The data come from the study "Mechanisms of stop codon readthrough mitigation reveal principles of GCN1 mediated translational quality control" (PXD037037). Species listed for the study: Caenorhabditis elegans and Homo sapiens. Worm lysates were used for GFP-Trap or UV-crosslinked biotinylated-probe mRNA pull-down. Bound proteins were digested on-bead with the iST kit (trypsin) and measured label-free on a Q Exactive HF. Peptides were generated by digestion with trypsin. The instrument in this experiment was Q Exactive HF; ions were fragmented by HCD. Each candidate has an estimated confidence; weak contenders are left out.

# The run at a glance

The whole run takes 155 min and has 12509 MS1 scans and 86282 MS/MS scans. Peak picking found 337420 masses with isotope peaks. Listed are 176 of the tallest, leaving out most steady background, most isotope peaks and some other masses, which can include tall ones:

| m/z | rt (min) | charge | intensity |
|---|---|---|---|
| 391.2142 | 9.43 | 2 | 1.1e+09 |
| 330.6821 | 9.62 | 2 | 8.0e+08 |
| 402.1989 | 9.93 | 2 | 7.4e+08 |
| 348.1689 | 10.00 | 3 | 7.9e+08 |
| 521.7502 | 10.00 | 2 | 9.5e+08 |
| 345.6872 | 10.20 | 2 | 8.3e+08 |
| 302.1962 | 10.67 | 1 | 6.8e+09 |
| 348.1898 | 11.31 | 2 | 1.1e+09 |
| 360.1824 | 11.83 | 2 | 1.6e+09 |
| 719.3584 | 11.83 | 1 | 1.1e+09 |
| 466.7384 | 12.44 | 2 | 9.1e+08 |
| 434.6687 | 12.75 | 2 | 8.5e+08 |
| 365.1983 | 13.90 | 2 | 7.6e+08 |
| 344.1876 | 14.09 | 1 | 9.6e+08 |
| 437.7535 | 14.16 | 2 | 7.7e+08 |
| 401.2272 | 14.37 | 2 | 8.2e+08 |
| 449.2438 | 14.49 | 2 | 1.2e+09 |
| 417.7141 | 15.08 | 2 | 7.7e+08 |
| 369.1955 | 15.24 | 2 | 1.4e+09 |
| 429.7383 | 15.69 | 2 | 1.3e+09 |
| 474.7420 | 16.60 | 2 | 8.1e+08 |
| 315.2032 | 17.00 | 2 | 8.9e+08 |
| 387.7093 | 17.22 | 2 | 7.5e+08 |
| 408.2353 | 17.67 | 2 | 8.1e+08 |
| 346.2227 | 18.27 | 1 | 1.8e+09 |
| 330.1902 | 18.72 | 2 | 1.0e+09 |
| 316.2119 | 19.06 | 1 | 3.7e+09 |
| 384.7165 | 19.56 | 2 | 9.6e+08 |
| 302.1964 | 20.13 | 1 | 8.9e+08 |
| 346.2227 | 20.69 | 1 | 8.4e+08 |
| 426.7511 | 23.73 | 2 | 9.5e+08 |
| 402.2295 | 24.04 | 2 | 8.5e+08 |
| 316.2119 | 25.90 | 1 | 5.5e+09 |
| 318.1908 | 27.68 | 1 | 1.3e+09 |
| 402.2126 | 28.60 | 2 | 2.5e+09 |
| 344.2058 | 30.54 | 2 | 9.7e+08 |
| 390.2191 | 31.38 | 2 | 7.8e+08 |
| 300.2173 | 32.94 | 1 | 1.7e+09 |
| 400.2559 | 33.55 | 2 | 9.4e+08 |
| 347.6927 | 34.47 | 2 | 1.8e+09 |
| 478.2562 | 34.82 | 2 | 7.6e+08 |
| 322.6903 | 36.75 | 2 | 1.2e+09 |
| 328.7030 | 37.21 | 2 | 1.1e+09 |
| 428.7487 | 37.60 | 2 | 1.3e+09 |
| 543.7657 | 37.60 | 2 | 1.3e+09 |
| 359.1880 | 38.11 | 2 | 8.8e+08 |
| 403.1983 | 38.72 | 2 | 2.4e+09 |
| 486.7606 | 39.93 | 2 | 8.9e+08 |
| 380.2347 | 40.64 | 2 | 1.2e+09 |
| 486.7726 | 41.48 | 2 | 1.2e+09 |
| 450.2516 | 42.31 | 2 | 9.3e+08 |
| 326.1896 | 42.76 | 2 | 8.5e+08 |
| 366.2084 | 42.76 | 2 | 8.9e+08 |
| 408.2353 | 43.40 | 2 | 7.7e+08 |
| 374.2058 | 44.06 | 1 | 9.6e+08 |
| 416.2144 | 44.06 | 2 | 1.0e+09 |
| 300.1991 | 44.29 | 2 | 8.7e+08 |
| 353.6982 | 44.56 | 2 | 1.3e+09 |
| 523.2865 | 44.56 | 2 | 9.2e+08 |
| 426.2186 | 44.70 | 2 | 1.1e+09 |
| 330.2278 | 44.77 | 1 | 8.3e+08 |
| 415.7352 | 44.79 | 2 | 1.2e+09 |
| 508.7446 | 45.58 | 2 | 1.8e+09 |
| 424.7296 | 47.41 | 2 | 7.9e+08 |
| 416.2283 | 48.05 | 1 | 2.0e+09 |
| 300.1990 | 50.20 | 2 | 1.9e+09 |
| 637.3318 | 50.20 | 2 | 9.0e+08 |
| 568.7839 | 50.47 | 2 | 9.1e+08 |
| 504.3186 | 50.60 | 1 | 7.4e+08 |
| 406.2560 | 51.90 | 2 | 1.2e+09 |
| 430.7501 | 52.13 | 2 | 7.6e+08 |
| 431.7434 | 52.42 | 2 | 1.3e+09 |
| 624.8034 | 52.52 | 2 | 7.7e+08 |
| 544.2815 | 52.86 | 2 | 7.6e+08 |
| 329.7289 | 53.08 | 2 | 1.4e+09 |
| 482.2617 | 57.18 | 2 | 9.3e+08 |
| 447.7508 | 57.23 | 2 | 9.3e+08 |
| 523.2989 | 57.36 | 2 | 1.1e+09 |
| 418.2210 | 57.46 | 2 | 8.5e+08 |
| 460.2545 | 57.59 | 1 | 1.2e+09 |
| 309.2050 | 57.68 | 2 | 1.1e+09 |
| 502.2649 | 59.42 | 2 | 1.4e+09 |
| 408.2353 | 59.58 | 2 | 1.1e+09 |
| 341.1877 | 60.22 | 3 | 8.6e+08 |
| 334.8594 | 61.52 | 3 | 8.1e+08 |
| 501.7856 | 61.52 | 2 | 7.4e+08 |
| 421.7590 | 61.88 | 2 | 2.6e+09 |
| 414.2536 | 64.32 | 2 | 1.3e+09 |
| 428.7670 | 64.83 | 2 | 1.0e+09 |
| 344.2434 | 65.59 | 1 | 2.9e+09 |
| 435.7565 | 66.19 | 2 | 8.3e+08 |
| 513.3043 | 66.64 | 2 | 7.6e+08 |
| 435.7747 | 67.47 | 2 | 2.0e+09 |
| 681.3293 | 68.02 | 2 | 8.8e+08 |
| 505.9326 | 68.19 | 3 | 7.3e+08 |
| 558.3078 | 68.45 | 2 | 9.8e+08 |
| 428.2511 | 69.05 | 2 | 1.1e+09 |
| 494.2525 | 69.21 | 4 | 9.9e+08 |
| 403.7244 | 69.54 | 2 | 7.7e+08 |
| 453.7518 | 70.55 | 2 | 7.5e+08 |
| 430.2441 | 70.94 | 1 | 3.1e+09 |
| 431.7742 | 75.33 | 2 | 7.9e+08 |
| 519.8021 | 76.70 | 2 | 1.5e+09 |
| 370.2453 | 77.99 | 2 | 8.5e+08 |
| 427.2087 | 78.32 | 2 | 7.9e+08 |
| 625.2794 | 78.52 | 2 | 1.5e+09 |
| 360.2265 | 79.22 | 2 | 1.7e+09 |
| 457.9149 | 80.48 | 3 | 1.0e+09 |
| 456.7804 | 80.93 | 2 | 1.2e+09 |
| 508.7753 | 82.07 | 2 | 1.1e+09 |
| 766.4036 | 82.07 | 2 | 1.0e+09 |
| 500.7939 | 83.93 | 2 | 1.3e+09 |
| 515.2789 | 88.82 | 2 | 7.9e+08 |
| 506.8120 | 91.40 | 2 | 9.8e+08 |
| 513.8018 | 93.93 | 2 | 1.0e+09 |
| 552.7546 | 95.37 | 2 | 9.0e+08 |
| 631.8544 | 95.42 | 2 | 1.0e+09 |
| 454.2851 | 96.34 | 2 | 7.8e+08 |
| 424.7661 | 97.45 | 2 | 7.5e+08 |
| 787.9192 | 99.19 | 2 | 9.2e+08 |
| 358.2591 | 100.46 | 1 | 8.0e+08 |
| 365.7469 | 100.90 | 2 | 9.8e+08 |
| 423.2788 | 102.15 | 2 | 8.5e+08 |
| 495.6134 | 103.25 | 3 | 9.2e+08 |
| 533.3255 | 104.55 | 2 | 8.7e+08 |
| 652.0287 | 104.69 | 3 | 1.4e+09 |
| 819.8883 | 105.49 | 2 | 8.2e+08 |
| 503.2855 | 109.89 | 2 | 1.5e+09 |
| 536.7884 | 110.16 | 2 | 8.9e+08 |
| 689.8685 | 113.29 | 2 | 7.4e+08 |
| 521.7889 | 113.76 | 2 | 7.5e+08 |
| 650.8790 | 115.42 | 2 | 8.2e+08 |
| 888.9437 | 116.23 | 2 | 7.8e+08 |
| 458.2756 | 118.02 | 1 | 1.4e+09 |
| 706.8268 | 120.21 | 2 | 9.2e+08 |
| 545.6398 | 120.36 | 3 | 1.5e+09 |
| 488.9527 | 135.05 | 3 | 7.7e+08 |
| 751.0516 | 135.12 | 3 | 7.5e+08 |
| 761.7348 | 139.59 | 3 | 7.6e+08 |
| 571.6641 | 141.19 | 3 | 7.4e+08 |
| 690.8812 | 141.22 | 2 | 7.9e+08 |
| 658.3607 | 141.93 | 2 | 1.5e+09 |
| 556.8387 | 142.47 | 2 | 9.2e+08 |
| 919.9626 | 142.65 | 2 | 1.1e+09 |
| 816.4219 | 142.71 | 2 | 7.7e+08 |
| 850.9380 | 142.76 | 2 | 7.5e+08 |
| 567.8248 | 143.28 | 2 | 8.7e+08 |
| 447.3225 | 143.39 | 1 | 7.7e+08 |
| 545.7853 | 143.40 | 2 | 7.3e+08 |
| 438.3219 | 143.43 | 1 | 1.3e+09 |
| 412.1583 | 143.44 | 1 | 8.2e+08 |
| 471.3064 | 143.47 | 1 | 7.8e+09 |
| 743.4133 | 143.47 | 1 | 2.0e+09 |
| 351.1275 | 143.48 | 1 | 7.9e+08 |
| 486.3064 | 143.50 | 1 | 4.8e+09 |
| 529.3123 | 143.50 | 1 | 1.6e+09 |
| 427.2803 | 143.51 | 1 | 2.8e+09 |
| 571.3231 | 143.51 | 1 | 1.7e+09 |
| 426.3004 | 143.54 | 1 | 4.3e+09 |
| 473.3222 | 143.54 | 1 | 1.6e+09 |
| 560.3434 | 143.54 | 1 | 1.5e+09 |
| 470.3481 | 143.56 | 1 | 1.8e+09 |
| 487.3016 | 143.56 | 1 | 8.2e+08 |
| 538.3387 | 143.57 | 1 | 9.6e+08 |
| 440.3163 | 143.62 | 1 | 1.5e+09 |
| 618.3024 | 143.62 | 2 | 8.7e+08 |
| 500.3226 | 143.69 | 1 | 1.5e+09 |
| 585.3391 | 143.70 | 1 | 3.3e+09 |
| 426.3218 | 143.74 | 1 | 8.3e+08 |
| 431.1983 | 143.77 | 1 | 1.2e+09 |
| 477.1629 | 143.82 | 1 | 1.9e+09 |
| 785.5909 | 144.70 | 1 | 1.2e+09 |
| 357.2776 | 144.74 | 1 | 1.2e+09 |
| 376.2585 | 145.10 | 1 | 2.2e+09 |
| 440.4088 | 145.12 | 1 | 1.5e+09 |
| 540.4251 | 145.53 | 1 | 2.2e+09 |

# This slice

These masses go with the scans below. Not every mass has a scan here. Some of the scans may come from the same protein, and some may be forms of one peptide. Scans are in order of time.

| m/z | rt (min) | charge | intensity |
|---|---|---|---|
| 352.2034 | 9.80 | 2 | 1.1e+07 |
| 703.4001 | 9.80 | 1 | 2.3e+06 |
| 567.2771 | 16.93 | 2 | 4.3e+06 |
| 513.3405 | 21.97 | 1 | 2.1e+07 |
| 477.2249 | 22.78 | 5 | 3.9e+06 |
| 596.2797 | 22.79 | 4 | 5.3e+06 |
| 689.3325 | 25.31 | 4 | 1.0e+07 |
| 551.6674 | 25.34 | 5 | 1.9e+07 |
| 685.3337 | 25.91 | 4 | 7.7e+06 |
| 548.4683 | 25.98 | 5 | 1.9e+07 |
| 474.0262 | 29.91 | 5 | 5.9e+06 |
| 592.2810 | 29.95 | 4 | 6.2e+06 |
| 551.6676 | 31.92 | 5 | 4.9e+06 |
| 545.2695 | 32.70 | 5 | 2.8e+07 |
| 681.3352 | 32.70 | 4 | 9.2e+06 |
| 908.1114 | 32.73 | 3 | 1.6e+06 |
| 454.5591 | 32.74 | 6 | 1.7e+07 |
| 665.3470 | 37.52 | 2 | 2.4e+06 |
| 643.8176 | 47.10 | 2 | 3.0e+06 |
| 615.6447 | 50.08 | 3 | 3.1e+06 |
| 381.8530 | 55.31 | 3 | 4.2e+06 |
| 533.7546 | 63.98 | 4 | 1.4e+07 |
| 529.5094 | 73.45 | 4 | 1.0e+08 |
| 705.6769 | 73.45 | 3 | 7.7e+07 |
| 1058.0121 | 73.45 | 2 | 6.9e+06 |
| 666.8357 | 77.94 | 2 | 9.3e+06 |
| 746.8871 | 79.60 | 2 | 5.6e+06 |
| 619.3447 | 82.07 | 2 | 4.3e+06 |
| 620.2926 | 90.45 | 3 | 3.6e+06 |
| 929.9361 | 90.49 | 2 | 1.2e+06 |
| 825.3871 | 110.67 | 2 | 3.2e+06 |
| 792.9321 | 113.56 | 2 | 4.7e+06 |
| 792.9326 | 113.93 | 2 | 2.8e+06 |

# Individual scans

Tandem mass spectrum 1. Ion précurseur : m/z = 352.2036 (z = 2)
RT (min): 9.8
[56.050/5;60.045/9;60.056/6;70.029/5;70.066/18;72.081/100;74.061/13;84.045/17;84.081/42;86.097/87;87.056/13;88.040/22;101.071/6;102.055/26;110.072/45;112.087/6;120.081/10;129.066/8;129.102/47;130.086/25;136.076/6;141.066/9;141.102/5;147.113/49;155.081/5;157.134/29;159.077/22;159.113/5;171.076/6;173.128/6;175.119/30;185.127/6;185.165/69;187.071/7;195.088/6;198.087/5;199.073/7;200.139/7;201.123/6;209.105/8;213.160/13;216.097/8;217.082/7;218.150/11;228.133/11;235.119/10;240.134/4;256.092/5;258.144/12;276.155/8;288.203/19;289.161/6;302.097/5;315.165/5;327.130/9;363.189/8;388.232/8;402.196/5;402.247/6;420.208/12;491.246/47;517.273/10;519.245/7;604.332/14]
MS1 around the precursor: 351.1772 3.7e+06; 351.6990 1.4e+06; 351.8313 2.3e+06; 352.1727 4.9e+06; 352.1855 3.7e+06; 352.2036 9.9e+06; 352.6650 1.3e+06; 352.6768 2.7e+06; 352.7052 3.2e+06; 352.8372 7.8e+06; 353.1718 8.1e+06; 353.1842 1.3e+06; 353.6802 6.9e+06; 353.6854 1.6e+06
Identified fragments: y1 147.11; y2 276.16; y3 363.19; y4 420.21; y5 491.25; y6 604.33; b2 213.16; y1-18 129.10; y1-17 130.09; y2-18 258.14; y4-18 402.20; a2 185.17; int. AG-28 101.07; int. AG 129.07; int. LA-28 157.13; int. LA 185.13; int. AGS-18 198.09; int. SE-18 199.07; int. AGS 216.10; int. SE 217.08; S immonium 60.05; V immonium 72.08; E-18 immonium 84.05; K-17 immonium 84.08; L/I immonium 86.10; E immonium 102.06
Best match: VLAGSEK, 95%

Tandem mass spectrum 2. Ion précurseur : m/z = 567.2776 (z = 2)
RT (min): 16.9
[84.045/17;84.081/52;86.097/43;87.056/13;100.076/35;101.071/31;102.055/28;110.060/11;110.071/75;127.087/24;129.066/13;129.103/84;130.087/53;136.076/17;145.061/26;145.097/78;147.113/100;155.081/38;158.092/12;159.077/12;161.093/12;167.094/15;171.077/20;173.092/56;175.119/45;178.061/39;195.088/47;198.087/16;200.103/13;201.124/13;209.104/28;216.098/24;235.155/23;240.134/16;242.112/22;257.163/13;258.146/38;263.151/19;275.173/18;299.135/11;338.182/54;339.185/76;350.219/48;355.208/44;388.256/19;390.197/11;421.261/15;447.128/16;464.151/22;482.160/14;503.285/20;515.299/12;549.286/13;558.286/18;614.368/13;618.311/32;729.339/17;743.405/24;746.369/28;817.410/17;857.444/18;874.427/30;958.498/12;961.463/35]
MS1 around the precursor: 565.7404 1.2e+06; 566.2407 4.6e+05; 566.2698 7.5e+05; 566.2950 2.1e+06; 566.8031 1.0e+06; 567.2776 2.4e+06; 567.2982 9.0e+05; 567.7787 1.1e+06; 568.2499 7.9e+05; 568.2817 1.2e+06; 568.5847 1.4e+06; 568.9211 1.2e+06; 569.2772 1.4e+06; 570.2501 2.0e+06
Identified fragments: y1 147.11; y2 275.17; y3 388.26; y4 503.29; y5 618.31; y6 746.37; y7 817.41; y8 874.43; y9 961.46; b2 173.09; y1-18 129.10; y1-17 130.09; y2-18 257.16; y2-17 258.15; y6-17 729.34; b2-18 155.08; b3-18 242.11; b4-18 299.14; a2 145.10; int. SGA-18 198.09; int. SGA 216.10; Q-17 immonium 84.05; K-17 immonium 84.08; L/I immonium 86.10; Q immonium 101.07
Best match: ATSGAQDDLQK, 99%

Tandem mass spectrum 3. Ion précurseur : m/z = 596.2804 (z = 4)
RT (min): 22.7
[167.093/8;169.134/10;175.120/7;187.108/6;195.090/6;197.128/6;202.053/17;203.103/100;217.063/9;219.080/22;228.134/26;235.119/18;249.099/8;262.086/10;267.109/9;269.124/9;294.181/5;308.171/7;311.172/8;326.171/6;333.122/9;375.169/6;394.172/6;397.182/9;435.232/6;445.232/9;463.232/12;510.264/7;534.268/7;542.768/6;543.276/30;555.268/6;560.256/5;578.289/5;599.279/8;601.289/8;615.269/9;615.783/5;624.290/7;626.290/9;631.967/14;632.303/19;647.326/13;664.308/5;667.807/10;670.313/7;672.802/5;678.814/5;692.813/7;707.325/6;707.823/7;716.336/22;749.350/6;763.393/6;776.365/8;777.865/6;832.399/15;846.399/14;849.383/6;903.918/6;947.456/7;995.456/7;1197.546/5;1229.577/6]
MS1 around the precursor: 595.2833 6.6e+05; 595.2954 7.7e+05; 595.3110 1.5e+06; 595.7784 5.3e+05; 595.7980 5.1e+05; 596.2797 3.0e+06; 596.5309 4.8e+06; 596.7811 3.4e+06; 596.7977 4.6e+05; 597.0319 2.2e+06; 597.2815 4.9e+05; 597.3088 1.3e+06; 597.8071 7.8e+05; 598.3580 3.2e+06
Identified fragments: y2 203.10; y4 397.18; y5 510.26; y6 647.33; y12 1197.55; y12(2+) 599.28; y13(2+) 667.81; y14(2+) 716.34; y16(2+) 849.38; y18(2+) 947.46; y18(3+) 631.97; b3 228.13; b4 375.17; b14(2+) 678.81; y14-18(2+) 707.33; y14-17(2+) 707.82; y19-18(2+) 995.46; b4-64 311.17; int. HIG 308.17; int. PVE 326.17; int. AM(ox)N 333.12; int. HIGH 445.23; int. PVEH 463.23; y18(3+)+i 632.30
Best match: GVAM(ox)NPVEHPHGGGNHQHIGHPS, 95%

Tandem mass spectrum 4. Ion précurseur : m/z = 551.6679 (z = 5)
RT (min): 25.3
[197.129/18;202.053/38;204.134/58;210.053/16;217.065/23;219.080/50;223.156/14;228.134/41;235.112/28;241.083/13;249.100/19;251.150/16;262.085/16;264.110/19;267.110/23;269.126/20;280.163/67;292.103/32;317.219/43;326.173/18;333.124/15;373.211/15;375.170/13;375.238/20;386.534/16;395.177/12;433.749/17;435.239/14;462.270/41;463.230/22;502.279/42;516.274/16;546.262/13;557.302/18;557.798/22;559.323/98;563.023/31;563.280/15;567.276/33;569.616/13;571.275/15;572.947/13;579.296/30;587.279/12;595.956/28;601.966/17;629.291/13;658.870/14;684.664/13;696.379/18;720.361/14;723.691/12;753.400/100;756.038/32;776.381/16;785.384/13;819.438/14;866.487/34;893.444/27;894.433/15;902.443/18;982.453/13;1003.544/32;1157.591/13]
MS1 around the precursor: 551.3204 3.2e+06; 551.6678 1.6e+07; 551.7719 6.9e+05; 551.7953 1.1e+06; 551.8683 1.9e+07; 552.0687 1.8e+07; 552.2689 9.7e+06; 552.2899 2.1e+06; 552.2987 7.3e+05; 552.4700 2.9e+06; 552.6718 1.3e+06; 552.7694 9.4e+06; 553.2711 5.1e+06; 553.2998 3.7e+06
Identified fragments: none made
Best match: unidentified

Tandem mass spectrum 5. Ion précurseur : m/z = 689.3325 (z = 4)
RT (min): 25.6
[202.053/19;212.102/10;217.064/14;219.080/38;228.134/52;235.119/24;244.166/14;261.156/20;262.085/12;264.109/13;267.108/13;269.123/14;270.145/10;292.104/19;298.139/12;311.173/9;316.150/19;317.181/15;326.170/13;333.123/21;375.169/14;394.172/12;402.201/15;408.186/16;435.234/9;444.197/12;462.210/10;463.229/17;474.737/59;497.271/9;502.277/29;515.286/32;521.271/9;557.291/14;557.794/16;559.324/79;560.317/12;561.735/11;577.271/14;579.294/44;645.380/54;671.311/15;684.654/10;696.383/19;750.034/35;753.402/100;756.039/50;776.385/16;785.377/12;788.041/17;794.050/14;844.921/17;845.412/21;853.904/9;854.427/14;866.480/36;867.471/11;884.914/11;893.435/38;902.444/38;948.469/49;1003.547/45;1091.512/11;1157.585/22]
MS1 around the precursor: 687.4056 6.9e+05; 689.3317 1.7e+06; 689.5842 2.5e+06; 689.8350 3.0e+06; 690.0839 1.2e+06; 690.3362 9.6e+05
Identified fragments: y5 559.32; y6 696.38; y7 753.40; y8 866.48; y9 1003.55; y9(2+) 502.28; y15(2+) 785.38; y16(2+) 853.90; y17(2+) 902.44; y21(3+) 756.04; y22(3+) 794.05; b3 228.13; b4 375.17; y10-18(2+) 557.29; y10-17(2+) 557.79; y15-18(2+) 776.39; y16-18(2+) 844.92; y16-17(2+) 845.41; y17-18(2+) 893.44; b4-64 311.17; int. NP 212.10; int. AM(ox) 219.08; int. HP 235.12; int. M(ox)N 262.09; int. EH 267.11; int. PVE 326.17; int. AM(ox)N 333.12; int. PVEH 463.23
Best match: GVAM(ox)NPVEHPHGGGNH(ox)QHIGHPSTVR, 20% or GVAM(ox)NPVEHP(ox)HGGGNHQHIGHPSTVR, 5% or GVAM(ox)NPVEHPH(ox)GGGNHQHIGHPSTVR, 5% or another sequence or form, 70%
Too few site-determining ions to place the modification firmly.

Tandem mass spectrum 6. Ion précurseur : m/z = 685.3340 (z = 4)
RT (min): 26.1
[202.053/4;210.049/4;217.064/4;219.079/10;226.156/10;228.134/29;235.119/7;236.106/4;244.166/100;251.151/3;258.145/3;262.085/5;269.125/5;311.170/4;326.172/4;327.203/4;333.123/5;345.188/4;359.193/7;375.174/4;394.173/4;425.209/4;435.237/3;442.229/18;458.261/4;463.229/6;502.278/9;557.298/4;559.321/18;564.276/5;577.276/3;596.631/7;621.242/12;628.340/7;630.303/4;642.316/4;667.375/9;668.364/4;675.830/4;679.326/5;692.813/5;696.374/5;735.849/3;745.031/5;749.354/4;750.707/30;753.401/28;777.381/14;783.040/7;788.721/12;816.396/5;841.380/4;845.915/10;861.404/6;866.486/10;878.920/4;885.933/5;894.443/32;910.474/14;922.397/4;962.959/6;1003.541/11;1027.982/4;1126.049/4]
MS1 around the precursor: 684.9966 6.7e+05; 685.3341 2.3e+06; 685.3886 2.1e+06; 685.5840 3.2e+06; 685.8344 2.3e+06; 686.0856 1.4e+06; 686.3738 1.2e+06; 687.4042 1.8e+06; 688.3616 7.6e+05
Against scan 3, this peptide measures about 356.21 Da heavier. The peaks in common include that scan's b3 and b4. Shifted by that mass, divided by the ion's charge: scan 3's y2 to 559.32 (y5 here), y4 to 753.40 (y7 here), y5 to 866.49 (y8 here), y6 to 1003.54 (y9 here), y12(2+) to 777.38 (y15(2+) here).
Identified fragments: y5 559.32; y6 696.37; y7 753.40; y8 866.49; y9 1003.54; y9(2+) 502.28; y15(2+) 777.38; y16(2+) 845.92; y16(3+) 564.28; y17(2+) 894.44; y17(3+) 596.63; y18(2+) 962.96; y18(3+) 642.32; y21(3+) 750.71; y22(3+) 788.72; y24(3+) 861.40; b3 228.13; b4 375.17; y10-18(2+) 557.30; y17-17(2+) 885.93; b4-64 311.17; int. AM(ox) 219.08; int. HP 235.12; int. HI 251.15; int. M(ox)N 262.09; int. PVE 326.17; int. AM(ox)N 333.12; int. PVEH 463.23
Best match: GVAM(ox)NPVEHPHGGGNHQHIGHPSTVR, 99%

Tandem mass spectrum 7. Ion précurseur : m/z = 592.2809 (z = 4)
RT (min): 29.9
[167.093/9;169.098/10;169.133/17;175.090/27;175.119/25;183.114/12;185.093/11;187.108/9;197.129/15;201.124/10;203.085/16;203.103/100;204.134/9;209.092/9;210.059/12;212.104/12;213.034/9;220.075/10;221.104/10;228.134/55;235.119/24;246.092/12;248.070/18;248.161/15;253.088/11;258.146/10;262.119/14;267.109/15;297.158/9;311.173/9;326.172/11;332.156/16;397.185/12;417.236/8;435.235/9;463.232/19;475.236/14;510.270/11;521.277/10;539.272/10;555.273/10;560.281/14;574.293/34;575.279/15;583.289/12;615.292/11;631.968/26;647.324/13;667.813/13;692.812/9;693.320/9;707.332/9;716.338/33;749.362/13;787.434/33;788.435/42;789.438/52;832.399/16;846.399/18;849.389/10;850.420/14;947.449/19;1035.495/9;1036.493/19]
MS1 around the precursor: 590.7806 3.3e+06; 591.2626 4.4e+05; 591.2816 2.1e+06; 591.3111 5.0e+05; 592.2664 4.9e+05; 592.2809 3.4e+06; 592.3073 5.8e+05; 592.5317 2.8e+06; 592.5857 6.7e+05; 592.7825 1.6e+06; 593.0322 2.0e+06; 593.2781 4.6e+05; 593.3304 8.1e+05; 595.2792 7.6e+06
Against scan 3, the neutral mass is about 16.00 Da lighter. Shared peaks include that scan's y4, y5, y6, y13(2+), y14(2+), y16(2+), y18(2+) and y18(3+).
Identified fragments: y2 203.10; y4 397.19; y5 510.27; y6 647.32; y13(2+) 667.81; y14(2+) 716.34; y16(2+) 849.39; y18(2+) 947.45; y18(3+) 631.97; b3 228.13; y2-18 185.09; y14-18(2+) 707.33; int. NPV 311.17; int. PVE 326.17; int. PVEH 463.23; int. PVEHP 560.28
Best match: GVAMNPVEHPHGGGNHQHIGHPS, 90%

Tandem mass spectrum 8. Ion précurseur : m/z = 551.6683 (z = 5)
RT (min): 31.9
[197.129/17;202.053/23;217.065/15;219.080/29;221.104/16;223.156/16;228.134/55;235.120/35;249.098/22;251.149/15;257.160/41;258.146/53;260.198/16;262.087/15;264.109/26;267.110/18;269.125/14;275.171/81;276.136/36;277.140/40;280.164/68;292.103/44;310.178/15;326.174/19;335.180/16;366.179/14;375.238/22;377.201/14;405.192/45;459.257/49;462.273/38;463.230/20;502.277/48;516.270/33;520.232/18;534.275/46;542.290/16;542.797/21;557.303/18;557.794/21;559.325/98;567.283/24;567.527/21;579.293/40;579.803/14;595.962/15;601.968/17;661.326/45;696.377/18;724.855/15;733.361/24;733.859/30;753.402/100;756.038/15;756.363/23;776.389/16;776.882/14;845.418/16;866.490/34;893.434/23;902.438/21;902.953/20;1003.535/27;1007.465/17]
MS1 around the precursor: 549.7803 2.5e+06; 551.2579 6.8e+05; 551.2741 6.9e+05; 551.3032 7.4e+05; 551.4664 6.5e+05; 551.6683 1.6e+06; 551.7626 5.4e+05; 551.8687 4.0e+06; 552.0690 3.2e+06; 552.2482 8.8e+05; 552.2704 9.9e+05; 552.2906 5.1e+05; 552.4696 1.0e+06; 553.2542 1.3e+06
Identified fragments: none made
Best match: no peptide assigned

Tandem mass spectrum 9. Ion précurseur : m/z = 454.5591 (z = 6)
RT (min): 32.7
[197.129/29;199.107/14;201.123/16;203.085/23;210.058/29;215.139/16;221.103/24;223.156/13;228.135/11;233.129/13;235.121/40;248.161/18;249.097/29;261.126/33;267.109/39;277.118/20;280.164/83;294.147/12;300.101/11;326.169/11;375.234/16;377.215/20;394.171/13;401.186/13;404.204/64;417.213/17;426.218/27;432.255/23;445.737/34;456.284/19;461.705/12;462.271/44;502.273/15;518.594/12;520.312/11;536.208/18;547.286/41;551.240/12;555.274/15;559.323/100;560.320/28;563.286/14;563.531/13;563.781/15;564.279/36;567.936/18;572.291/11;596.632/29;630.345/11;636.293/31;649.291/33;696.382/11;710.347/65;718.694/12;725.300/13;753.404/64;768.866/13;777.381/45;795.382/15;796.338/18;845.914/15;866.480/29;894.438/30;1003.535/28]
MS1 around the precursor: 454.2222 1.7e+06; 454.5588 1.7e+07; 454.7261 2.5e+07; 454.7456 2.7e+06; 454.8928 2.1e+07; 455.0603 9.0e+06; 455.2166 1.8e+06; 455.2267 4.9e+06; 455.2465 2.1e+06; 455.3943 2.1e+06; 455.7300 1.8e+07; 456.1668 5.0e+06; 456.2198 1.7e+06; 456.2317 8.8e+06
Compared with scan 6, this peptide measures about 16.00 Da lighter. Recurring here: scan 6's y8, y9, y9(2+), y15(2+), y16(2+), y16(3+), y17(2+) and y17(3+).
Identified fragments: y3 375.23; y4 462.27; y5 559.32; y5(2+) 280.16; y6 696.38; y7 753.40; y8 866.48; y9 1003.54; y9(2+) 502.27; y15(2+) 777.38; y15(3+) 518.59; y16(2+) 845.91; y16(3+) 564.28; y17(2+) 894.44; y17(3+) 596.63; b3 228.14; y15-17(2+) 768.87; int. PVE 326.17
Best match: GVAMNPVEHPHGGGNHQHIGHPSTVR, 90%

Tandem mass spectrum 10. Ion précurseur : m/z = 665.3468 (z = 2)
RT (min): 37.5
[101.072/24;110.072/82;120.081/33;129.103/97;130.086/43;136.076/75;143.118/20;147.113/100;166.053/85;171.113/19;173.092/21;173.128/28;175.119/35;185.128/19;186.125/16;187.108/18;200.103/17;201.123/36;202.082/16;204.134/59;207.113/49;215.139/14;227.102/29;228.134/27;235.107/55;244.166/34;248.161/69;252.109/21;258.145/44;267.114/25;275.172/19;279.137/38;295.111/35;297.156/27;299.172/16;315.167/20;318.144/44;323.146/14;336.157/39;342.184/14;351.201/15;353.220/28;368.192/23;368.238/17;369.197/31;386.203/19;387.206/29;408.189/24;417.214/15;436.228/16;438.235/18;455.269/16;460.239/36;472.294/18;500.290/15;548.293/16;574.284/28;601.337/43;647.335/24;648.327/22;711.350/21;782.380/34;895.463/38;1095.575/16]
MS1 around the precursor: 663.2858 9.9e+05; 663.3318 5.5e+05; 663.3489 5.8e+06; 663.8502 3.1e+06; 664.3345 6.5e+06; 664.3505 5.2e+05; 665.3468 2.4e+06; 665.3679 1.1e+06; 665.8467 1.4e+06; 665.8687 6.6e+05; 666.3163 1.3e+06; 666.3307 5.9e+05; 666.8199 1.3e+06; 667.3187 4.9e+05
Identified fragments: y1 147.11; y2 248.16; y4 460.24; y5 574.28; y7 782.38; y8 895.46; y10 1095.58; y10(2+) 548.29; b2 235.11; b3 336.16; y1-18 129.10; y1-17 130.09; b3-18 318.14; b4-18 417.21; b6-18 601.34; a2 207.11; int. AHN 323.15; int. IAHN 436.23; H immonium 110.07; Y immonium 136.08
Best match: YATVIAHNPDTK, 99%

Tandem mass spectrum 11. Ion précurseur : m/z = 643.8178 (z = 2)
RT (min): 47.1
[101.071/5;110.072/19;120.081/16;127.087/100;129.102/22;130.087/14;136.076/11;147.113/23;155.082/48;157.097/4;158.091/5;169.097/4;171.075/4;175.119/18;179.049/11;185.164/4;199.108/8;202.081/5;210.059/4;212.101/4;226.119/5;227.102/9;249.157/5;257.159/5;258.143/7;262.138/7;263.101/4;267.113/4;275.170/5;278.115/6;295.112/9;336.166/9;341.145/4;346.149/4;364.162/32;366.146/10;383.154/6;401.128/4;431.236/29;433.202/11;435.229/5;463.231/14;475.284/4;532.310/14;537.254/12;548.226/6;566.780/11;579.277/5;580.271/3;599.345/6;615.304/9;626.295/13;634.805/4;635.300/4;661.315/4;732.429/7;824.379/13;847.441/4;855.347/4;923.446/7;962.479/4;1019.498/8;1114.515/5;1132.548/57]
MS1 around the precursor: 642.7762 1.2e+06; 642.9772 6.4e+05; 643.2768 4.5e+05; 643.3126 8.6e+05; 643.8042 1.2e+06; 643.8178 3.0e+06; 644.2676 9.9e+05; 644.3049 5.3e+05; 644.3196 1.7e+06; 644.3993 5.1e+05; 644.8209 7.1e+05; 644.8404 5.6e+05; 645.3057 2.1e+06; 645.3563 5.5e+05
Identified fragments: y1 147.11; y5 475.28; y6 532.31; y8 732.43; y9 847.44; y10 962.48; y11 1019.50; y12 1132.55; y12(2+) 566.78; y13(2+) 615.30; b2 155.08; y1-18 129.10; y1-17 130.09; a2 127.09; precursor-18(2+) 634.81; precursor-17(2+) 635.30; int. P(ox)G 171.08; int. SIG 258.14; int. PP(ox)GD 383.15; int. P(ox)GDD 401.13
Best match: GPP(ox)GDDSIGGTGIK, 90%

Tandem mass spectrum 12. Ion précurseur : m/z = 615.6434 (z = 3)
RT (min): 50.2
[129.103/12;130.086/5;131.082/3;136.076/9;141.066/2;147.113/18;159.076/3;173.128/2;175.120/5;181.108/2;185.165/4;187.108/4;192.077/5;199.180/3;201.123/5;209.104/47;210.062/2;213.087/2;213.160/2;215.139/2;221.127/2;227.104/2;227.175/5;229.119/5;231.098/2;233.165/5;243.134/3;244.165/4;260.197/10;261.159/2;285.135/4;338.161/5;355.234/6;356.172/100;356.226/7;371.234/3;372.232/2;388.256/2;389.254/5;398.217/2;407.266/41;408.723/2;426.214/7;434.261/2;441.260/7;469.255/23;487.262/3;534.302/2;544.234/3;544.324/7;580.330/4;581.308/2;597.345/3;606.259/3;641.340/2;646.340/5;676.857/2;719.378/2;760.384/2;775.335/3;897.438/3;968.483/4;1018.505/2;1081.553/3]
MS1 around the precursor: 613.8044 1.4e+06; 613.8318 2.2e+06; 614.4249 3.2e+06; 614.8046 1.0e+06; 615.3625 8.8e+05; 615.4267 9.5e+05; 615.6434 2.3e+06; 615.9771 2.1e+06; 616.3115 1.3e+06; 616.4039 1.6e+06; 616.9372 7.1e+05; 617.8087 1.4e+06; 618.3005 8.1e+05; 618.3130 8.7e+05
Identified fragments: y1 147.11; y3 434.26; y5 646.34; y6 760.38; y7 897.44; y8 968.48; y9 1081.55; y11(2+) 641.34; y12(2+) 676.86; b2 159.08; y1-18 129.10; y1-17 130.09; b2-18 141.07; a2 131.08; Y immonium 136.08
Best match: ASGNYATVIAHNPDTK(cm)K, 40% or another sequence or form, 60%

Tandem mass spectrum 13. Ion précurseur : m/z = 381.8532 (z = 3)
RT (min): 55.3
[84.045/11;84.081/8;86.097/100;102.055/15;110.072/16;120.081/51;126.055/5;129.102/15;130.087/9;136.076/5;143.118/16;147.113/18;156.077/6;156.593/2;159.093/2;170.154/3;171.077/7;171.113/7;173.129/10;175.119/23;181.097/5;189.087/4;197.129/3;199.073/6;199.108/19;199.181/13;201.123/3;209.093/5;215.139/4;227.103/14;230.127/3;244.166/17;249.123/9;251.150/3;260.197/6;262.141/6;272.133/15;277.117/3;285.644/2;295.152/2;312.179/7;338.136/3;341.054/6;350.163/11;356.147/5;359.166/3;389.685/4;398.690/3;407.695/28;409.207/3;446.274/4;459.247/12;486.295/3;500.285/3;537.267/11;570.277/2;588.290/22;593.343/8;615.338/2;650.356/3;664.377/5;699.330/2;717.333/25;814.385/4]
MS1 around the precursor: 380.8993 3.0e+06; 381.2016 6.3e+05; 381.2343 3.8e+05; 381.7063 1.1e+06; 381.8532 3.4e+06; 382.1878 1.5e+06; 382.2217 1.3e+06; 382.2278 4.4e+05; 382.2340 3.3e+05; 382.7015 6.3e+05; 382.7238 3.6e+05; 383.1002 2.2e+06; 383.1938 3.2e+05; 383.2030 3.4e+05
Identified fragments: y1 175.12; y2 312.18; y2(2+) 156.59; y3 459.25; y3(2+) 230.13; y4 588.29; y5 717.33; y5(2+) 359.17; y6 814.39; y6(2+) 407.70; y6(3+) 272.13; y2-17 295.15; y4-18 570.28; y4-18(2+) 285.64; y5-18(2+) 350.16; y6-18(2+) 398.69; b2-18 199.07; b4-18 409.21; a1 102.06; a2 189.09; int. SL-28 173.13; int. PE-28 199.11; int. SL 201.12; int. PE-18 209.09; int. PE 227.10; int. EF-28 249.12; int. EF 277.12; int. PEE-18 338.14; int. PEE 356.15; E-18 immonium 84.05; L/I immonium 86.10; H immonium 110.07; F immonium 120.08
Best match: ESLPEEFHR, 99%

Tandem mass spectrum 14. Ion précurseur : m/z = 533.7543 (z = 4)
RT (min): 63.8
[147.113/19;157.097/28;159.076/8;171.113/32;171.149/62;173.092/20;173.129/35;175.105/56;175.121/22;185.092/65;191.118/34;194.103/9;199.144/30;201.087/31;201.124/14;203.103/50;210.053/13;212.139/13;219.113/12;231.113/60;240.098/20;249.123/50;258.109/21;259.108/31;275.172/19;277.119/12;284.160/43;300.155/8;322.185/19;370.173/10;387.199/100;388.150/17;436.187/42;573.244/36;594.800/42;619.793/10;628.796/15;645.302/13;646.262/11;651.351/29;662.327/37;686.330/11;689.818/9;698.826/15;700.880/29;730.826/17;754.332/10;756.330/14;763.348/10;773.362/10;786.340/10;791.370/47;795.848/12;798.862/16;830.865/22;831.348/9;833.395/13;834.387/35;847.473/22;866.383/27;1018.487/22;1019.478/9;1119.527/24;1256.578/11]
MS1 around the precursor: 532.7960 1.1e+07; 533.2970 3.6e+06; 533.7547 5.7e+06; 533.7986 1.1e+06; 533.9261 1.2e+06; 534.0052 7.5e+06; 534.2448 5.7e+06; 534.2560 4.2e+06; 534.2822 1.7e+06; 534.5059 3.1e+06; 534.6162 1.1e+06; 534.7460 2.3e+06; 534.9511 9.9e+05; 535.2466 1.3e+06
Identified fragments: none made
Best match: no confident match

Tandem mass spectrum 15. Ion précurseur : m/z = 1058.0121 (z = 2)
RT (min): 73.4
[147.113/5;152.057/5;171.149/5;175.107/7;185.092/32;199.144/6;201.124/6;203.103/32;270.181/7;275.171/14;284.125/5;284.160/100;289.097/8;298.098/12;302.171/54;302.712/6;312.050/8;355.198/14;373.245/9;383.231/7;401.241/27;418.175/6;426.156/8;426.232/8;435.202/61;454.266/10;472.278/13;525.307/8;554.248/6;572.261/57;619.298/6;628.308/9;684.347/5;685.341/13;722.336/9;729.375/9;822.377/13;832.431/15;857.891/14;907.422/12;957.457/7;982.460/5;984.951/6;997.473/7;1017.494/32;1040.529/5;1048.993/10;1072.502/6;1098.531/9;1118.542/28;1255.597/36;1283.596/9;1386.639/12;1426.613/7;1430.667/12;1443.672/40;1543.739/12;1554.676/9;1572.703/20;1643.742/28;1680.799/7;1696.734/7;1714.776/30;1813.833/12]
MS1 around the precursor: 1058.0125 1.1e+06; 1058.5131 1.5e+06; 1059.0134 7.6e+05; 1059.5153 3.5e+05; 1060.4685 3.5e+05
Identified fragments: y1 147.11; y3 275.17; y4 435.20; y5 572.26; y6 685.34; y9 1017.49; y10 1118.54; y11 1255.60; y11(2+) 628.31; y12 1386.64; y13 1443.67; y13(2+) 722.34; y14 1572.70; y15 1643.74; y15(2+) 822.38; y16 1714.78; y16(2+) 857.89; y17 1813.83; y17(2+) 907.42; b2 203.10; b3 302.17; b4 401.24; b5 472.28; b8 729.38; b10 997.47; b11 1098.53; b13 1283.60; b14 1430.67; b15 1543.74; b16 1680.80; b19(2+) 984.95; y2-17 201.12; y4-17 418.18; y11-18(2+) 619.30; y13-17 1426.61; y14-18 1554.68; b2-18 185.09; b3-18 284.16; b4-18 383.23; b5-18 454.27; b6-18 525.31; a2 175.11; a4 373.25; precursor-18(2+) 1048.99; int. VV-28 171.15; int. VV 199.14; int. VVA 270.18; int. C(cam)GA 289.10; int. HC(cam) 298.10; int. HC(cam)GA 426.16
Best match: TTVVAAEGMHTGQFIHC(cam)GAK, 99%

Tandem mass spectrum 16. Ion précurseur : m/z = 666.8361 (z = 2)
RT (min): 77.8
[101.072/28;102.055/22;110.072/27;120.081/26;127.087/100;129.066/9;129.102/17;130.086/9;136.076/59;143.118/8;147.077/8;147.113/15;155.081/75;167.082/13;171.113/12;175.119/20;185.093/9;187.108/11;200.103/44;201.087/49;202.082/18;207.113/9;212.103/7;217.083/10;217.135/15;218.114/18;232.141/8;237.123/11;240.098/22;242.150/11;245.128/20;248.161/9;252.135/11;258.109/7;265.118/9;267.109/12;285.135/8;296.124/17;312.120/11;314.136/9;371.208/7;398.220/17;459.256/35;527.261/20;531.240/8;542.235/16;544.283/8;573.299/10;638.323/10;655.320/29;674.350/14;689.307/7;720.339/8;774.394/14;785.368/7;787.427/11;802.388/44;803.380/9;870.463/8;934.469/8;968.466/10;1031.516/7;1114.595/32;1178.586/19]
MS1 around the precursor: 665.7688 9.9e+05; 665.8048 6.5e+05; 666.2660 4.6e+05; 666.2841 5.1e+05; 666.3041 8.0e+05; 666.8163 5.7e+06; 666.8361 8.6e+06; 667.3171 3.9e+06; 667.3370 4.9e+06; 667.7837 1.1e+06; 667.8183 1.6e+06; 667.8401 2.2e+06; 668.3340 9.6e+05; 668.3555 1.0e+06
Identified fragments: y1 147.11; y2 248.16; y4 459.26; y5 573.30; y6 674.35; y7 787.43; y8 934.47; y10 1178.59; y11(2+) 638.32; b2 155.08; b3 252.14; y1-18 129.10; y1-17 130.09; y8-64 870.46; y10-64 1114.60; a2 127.09; int. PFM(ox)ITN 720.34; F immonium 120.08
Best match: GPPFM(ox)ITNPNTK, 99%

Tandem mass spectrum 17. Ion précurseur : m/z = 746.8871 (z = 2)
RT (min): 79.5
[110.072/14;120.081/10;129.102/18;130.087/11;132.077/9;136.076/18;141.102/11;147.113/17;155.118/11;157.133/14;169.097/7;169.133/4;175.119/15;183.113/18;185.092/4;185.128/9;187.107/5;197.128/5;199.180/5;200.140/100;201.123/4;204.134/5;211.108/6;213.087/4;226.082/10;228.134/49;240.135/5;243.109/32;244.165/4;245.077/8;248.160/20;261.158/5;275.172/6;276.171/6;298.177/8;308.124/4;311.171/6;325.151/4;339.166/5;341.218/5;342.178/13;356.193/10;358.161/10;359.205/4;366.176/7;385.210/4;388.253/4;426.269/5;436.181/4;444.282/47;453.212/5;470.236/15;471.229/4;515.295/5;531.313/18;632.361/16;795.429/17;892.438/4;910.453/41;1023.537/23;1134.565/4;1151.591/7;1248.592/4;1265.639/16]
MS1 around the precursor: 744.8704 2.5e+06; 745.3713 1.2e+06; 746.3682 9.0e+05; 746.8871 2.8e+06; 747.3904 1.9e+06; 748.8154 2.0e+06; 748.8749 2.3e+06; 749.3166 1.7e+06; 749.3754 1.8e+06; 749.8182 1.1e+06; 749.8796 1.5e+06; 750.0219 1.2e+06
Identified fragments: y1 147.11; y2 248.16; y4 444.28; y5 531.31; y6 632.36; y7 795.43; y8 910.45; y9 1023.54; y10 1151.59; y11 1265.64; b2 228.13; b3 342.18; b4 470.24; y1-18 129.10; y1-17 130.09; y4-18 426.27; y8-18 892.44; y10-17 1134.57; b2-17 211.11; b3-17 325.15; b4-17 453.21; a2 200.14; int. PV-28 169.13; int. VT-18 183.11; int. SP 185.09; int. PV 197.13; int. VT 201.12; int. NQ 243.11; int. PVT 298.18; int. INQ 356.19; int. TSPV 385.21; Y immonium 136.08
Best match: NINQIDYTSPVTK, 99%

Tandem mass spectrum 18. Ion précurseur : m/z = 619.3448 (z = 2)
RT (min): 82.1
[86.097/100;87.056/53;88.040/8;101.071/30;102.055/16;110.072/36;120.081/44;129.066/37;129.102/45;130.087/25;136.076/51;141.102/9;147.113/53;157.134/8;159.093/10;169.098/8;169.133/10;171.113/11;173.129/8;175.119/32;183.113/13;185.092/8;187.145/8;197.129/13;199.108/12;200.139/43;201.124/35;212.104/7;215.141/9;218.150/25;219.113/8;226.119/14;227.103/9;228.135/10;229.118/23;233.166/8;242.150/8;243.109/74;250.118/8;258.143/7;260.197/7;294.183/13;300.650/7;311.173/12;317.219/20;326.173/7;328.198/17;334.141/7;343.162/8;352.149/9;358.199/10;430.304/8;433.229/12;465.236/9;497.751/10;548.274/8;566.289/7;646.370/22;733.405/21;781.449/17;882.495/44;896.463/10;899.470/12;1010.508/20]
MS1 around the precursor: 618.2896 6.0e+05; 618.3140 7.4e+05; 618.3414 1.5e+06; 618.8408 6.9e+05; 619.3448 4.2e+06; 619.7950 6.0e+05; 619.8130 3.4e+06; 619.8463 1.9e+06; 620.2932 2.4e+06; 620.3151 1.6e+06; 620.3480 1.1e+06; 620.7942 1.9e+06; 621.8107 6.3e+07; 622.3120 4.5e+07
Identified fragments: y1 147.11; y2 218.15; y3 317.22; y4 430.30; y7 781.45; y8 882.50; b2 129.07; b3 243.11; y1-18 129.10; y1-17 130.09; y2-18 200.14; y2-17 201.12; a2 101.07; int. VA 171.11; int. IT-28 187.15; int. IT-18 197.13; int. IT 215.14; int. NI 228.14; int. STY-18 334.14; int. STY 352.15; int. STYL 465.24; L/I immonium 86.10; N immonium 87.06; Y immonium 136.08
Best match: GANITSTYLVAK, 99%

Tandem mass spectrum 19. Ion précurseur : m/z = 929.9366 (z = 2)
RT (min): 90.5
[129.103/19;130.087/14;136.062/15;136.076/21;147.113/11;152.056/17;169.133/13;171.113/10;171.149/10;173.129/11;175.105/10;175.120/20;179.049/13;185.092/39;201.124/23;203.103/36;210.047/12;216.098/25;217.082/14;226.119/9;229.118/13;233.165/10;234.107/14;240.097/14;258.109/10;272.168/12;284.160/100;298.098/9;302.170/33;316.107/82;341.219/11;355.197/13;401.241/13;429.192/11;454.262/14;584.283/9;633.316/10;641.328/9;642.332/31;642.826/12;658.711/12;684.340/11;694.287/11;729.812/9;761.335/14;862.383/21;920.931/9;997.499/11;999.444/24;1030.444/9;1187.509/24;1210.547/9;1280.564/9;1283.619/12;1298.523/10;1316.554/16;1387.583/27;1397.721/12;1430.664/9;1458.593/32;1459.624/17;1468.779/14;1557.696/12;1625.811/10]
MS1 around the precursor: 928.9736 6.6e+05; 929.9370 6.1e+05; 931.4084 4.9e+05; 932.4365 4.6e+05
Compared with scan 15, this peptide measures about 256.15 Da lighter. The peaks in common include that scan's b2, b3, b4, b13 and b14. Moved by the same mass: scan 15's y4 to 179.05 (y1 here), y5 to 316.11 (y2 here), y6 to 429.19 (y3 here), y9 to 761.34 (y6 here), y10 to 862.38 (y7 here).
Identified fragments: y1 179.05; y2 316.11; y3 429.19; y6 761.34; y7 862.38; y8 999.44; y10 1187.51; y11 1316.55; y12 1387.58; y12(2+) 694.29; y13(2+) 729.81; y14 1557.70; b2 203.10; b3 302.17; b4 401.24; b13 1283.62; b14 1430.66; y2-18 298.10; y11-18 1298.52; b2-18 185.09; b3-18 284.16; b5-18 454.26; a2 175.11; precursor-18(2+) 920.93; int. VA 171.11; int. TV-28 173.13; int. TV 201.12; int. AEG-18 240.10; int. AEG 258.11; int. VVAA 341.22
Best match: TTVVAAEGMHTGQFIHC(cam), 99%

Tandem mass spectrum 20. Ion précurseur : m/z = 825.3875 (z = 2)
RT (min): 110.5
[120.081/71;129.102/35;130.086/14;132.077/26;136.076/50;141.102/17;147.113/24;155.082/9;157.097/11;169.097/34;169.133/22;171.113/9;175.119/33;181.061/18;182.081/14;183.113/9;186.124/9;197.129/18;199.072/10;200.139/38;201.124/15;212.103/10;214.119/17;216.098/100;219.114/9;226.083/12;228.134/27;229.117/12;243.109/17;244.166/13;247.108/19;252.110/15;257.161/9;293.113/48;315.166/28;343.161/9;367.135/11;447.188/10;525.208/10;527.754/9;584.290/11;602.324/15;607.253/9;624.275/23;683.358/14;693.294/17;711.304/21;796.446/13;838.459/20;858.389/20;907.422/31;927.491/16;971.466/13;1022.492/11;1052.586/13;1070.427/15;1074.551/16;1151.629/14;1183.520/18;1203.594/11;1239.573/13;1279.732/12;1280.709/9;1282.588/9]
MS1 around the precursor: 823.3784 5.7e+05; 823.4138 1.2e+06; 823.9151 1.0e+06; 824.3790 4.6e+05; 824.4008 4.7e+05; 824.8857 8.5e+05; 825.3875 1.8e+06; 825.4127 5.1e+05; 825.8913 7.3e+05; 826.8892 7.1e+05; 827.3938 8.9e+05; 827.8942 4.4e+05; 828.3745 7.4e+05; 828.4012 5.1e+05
Identified fragments: y1 175.12; y5 584.29; y6 683.36; y7 796.45; y8 927.49; y9 1074.55; y10 1203.59; b2 169.10; b4 447.19; a2 141.10; F immonium 120.08; Y immonium 136.08
Best match: PAYDEFMIVANSHR, 90%

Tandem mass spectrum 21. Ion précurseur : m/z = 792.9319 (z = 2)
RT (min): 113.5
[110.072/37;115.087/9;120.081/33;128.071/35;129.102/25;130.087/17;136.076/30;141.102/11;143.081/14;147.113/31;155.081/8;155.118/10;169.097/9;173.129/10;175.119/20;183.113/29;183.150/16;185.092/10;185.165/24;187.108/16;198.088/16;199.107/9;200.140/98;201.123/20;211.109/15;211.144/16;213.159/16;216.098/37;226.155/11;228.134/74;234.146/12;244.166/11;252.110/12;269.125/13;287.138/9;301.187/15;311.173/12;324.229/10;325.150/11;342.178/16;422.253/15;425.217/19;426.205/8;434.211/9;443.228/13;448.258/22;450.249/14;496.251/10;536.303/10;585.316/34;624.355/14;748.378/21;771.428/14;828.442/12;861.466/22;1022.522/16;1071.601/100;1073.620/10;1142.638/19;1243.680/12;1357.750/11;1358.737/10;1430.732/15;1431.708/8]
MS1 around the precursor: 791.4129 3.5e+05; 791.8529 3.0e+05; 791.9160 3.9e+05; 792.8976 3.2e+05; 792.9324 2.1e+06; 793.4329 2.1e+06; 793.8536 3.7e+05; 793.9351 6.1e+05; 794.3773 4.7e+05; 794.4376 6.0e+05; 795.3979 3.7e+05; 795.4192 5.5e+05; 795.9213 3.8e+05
Identified fragments: y1 147.11; y2 244.17; y3 301.19; y4 448.26; y5 585.32; y6 748.38; y7 861.47; y9 1071.60; y9(2+) 536.30; y10 1142.64; y11 1243.68; b2 228.13; b3 342.18; b4 443.23; y1-18 129.10; y1-17 130.09; y2-18 226.16; b2-17 211.11; b3-17 325.15; b4-18 425.22; b5-18 496.25; a2 200.14; int. AP-28 141.10; int. GP 155.08; int. AP 169.10; int. PI-28 183.15; int. NT-18 198.09; int. PI 211.14; int. NT 216.10; int. NTA-18 269.13; int. NTA 287.14; int. PIL 324.23; int. PILYH 624.36; H immonium 110.07; F immonium 120.08; Y immonium 136.08
Best match: NLNTAPILYHFGPK, 99%

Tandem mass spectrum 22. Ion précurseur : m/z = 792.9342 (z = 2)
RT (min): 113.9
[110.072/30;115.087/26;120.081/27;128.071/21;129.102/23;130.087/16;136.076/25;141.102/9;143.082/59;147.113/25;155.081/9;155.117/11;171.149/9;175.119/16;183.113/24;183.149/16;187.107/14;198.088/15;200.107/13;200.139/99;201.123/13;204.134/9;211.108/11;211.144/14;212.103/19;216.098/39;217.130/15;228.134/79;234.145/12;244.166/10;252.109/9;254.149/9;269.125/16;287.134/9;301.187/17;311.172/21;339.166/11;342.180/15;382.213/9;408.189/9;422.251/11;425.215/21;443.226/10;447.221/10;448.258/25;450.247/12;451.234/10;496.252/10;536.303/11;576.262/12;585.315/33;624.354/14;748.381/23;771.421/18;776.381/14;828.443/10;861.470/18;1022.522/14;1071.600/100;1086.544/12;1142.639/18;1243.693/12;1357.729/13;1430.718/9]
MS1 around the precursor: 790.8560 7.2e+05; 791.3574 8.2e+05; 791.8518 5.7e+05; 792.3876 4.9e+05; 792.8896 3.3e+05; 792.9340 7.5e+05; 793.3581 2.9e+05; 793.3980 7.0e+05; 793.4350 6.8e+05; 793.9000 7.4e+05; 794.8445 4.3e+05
Same precursor as scan 21 and at about the same time. Recurring here: that scan's y4, y5, y6, y7, y9, y9(2+), y10 and y11.
Identified fragments: y1 147.11; y2 244.17; y3 301.19; y4 448.26; y5 585.32; y6 748.38; y7 861.47; y9 1071.60; y9(2+) 536.30; y10 1142.64; y11 1243.69; y12 1357.73; b2 228.13; b3 342.18; b4 443.23; y1-18 129.10; y1-17 130.09; b2-17 211.11; b4-18 425.22; b5-18 496.25; a2 200.14; int. GP 155.08; int. PI-28 183.15; int. NT-18 198.09; int. PI 211.14; int. NT 216.10; int. NTA-18 269.13; int. NTA 287.13; int. PILYH 624.35; int. PILYHF 771.42; H immonium 110.07; F immonium 120.08; Y immonium 136.08
Best match: NLNTAPILYHFGPK, 99%

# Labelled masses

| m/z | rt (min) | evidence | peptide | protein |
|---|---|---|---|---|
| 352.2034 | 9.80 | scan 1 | VLAGSEK | ppgn-1 |
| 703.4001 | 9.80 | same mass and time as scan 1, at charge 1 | VLAGSEK | ppgn-1 |
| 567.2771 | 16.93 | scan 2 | ATSGAQDDLQK | ppgn-1 |
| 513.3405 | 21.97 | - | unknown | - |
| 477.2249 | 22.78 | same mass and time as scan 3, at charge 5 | GVAM(ox)NPVEHPHGGGNHQHIGHPS | rpl-8 |
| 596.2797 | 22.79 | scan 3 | GVAM(ox)NPVEHPHGGGNHQHIGHPS | rpl-8 |
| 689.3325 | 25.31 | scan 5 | GVAM(ox)NPVEHPHGGGNH(ox)QHIGHPSTVR (only a guess) | rpl-8, if the peptide is right |
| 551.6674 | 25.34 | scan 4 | unknown | - |
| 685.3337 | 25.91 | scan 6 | GVAM(ox)NPVEHPHGGGNHQHIGHPSTVR | rpl-8 |
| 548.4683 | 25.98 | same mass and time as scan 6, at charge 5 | GVAM(ox)NPVEHPHGGGNHQHIGHPSTVR | rpl-8 |
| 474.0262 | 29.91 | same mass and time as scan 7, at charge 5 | GVAMNPVEHPHGGGNHQHIGHPS | rpl-8 |
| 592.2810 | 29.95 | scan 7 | GVAMNPVEHPHGGGNHQHIGHPS | rpl-8 |
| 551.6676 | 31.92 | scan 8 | unknown | - |
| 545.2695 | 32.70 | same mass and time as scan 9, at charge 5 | GVAMNPVEHPHGGGNHQHIGHPSTVR | rpl-8 |
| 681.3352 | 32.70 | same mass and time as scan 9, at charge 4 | GVAMNPVEHPHGGGNHQHIGHPSTVR | rpl-8 |
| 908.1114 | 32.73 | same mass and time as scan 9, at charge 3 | GVAMNPVEHPHGGGNHQHIGHPSTVR | rpl-8 |
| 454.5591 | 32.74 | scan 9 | GVAMNPVEHPHGGGNHQHIGHPSTVR | rpl-8 |
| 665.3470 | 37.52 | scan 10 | YATVIAHNPDTK | rpl-8 |
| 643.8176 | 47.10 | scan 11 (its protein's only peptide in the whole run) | GPP(ox)GDDSIGGTGIK | dpy-7 (rests on one peptide) |
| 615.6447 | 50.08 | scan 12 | ASGNYATVIAHNPDTK(cm)K (only a guess) | rpl-8, if the peptide is right |
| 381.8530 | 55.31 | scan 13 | ESLPEEFHR | Pyridine nucleotide-disulfide oxidoreductase domain-containing protein 2 (O61196) |
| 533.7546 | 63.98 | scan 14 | unknown | - |
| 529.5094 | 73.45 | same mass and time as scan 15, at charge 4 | TTVVAAEGMHTGQFIHC(cam)GAK | rpl-8 |
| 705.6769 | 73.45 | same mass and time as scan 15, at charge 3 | TTVVAAEGMHTGQFIHC(cam)GAK | rpl-8 |
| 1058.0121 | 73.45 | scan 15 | TTVVAAEGMHTGQFIHC(cam)GAK | rpl-8 |
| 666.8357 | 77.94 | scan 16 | GPPFM(ox)ITNPNTK | ZK686.3 |
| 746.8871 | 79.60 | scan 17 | NINQIDYTSPVTK | Pyridine nucleotide-disulfide oxidoreductase domain-containing protein 2 (O61196) |
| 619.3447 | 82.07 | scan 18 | GANITSTYLVAK | npp-23 |
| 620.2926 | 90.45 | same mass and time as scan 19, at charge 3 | TTVVAAEGMHTGQFIHC(cam) | rpl-8 |
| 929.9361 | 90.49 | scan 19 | TTVVAAEGMHTGQFIHC(cam) | rpl-8 |
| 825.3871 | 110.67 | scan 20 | PAYDEFMIVANSHR | ZK686.3 |
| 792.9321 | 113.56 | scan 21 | NLNTAPILYHFGPK | ZK686.3 |
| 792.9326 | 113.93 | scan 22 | NLNTAPILYHFGPK | ZK686.3 |

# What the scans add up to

- Scans 1 and 2: 2 peptides of AAA+ ATPase domain-containing protein (ppgn-1, G5EDB6). These scans cover residues 533-539 and 624-634 of its 747 residues.
- Scans 3, 6, 7, 9, 10, 15 and 19: 5 peptides of Large ribosomal subunit protein uL2 (rpl-8, Q9XVF7). These scans cover residues 74-93, 133-144 and 201-226 of its 260 residues. Scans 5 and 12 may belong here too.
- Scans 13 and 17: 2 peptides of Pyridine nucleotide-disulfide oxidoreductase domain-containing protein 2 (CELE_F37C4.6, O61196). These scans cover residues 322-343 of its 544 residues.
- Scans 16, 20, 21 and 22: 3 peptides of Probable dolichyl-diphosphooligosaccharide--protein glycosyltransferase subunit 3 (ZK686.3, P34669). These scans cover residues 78-91, 120-133 and 230-241 of its 340 residues.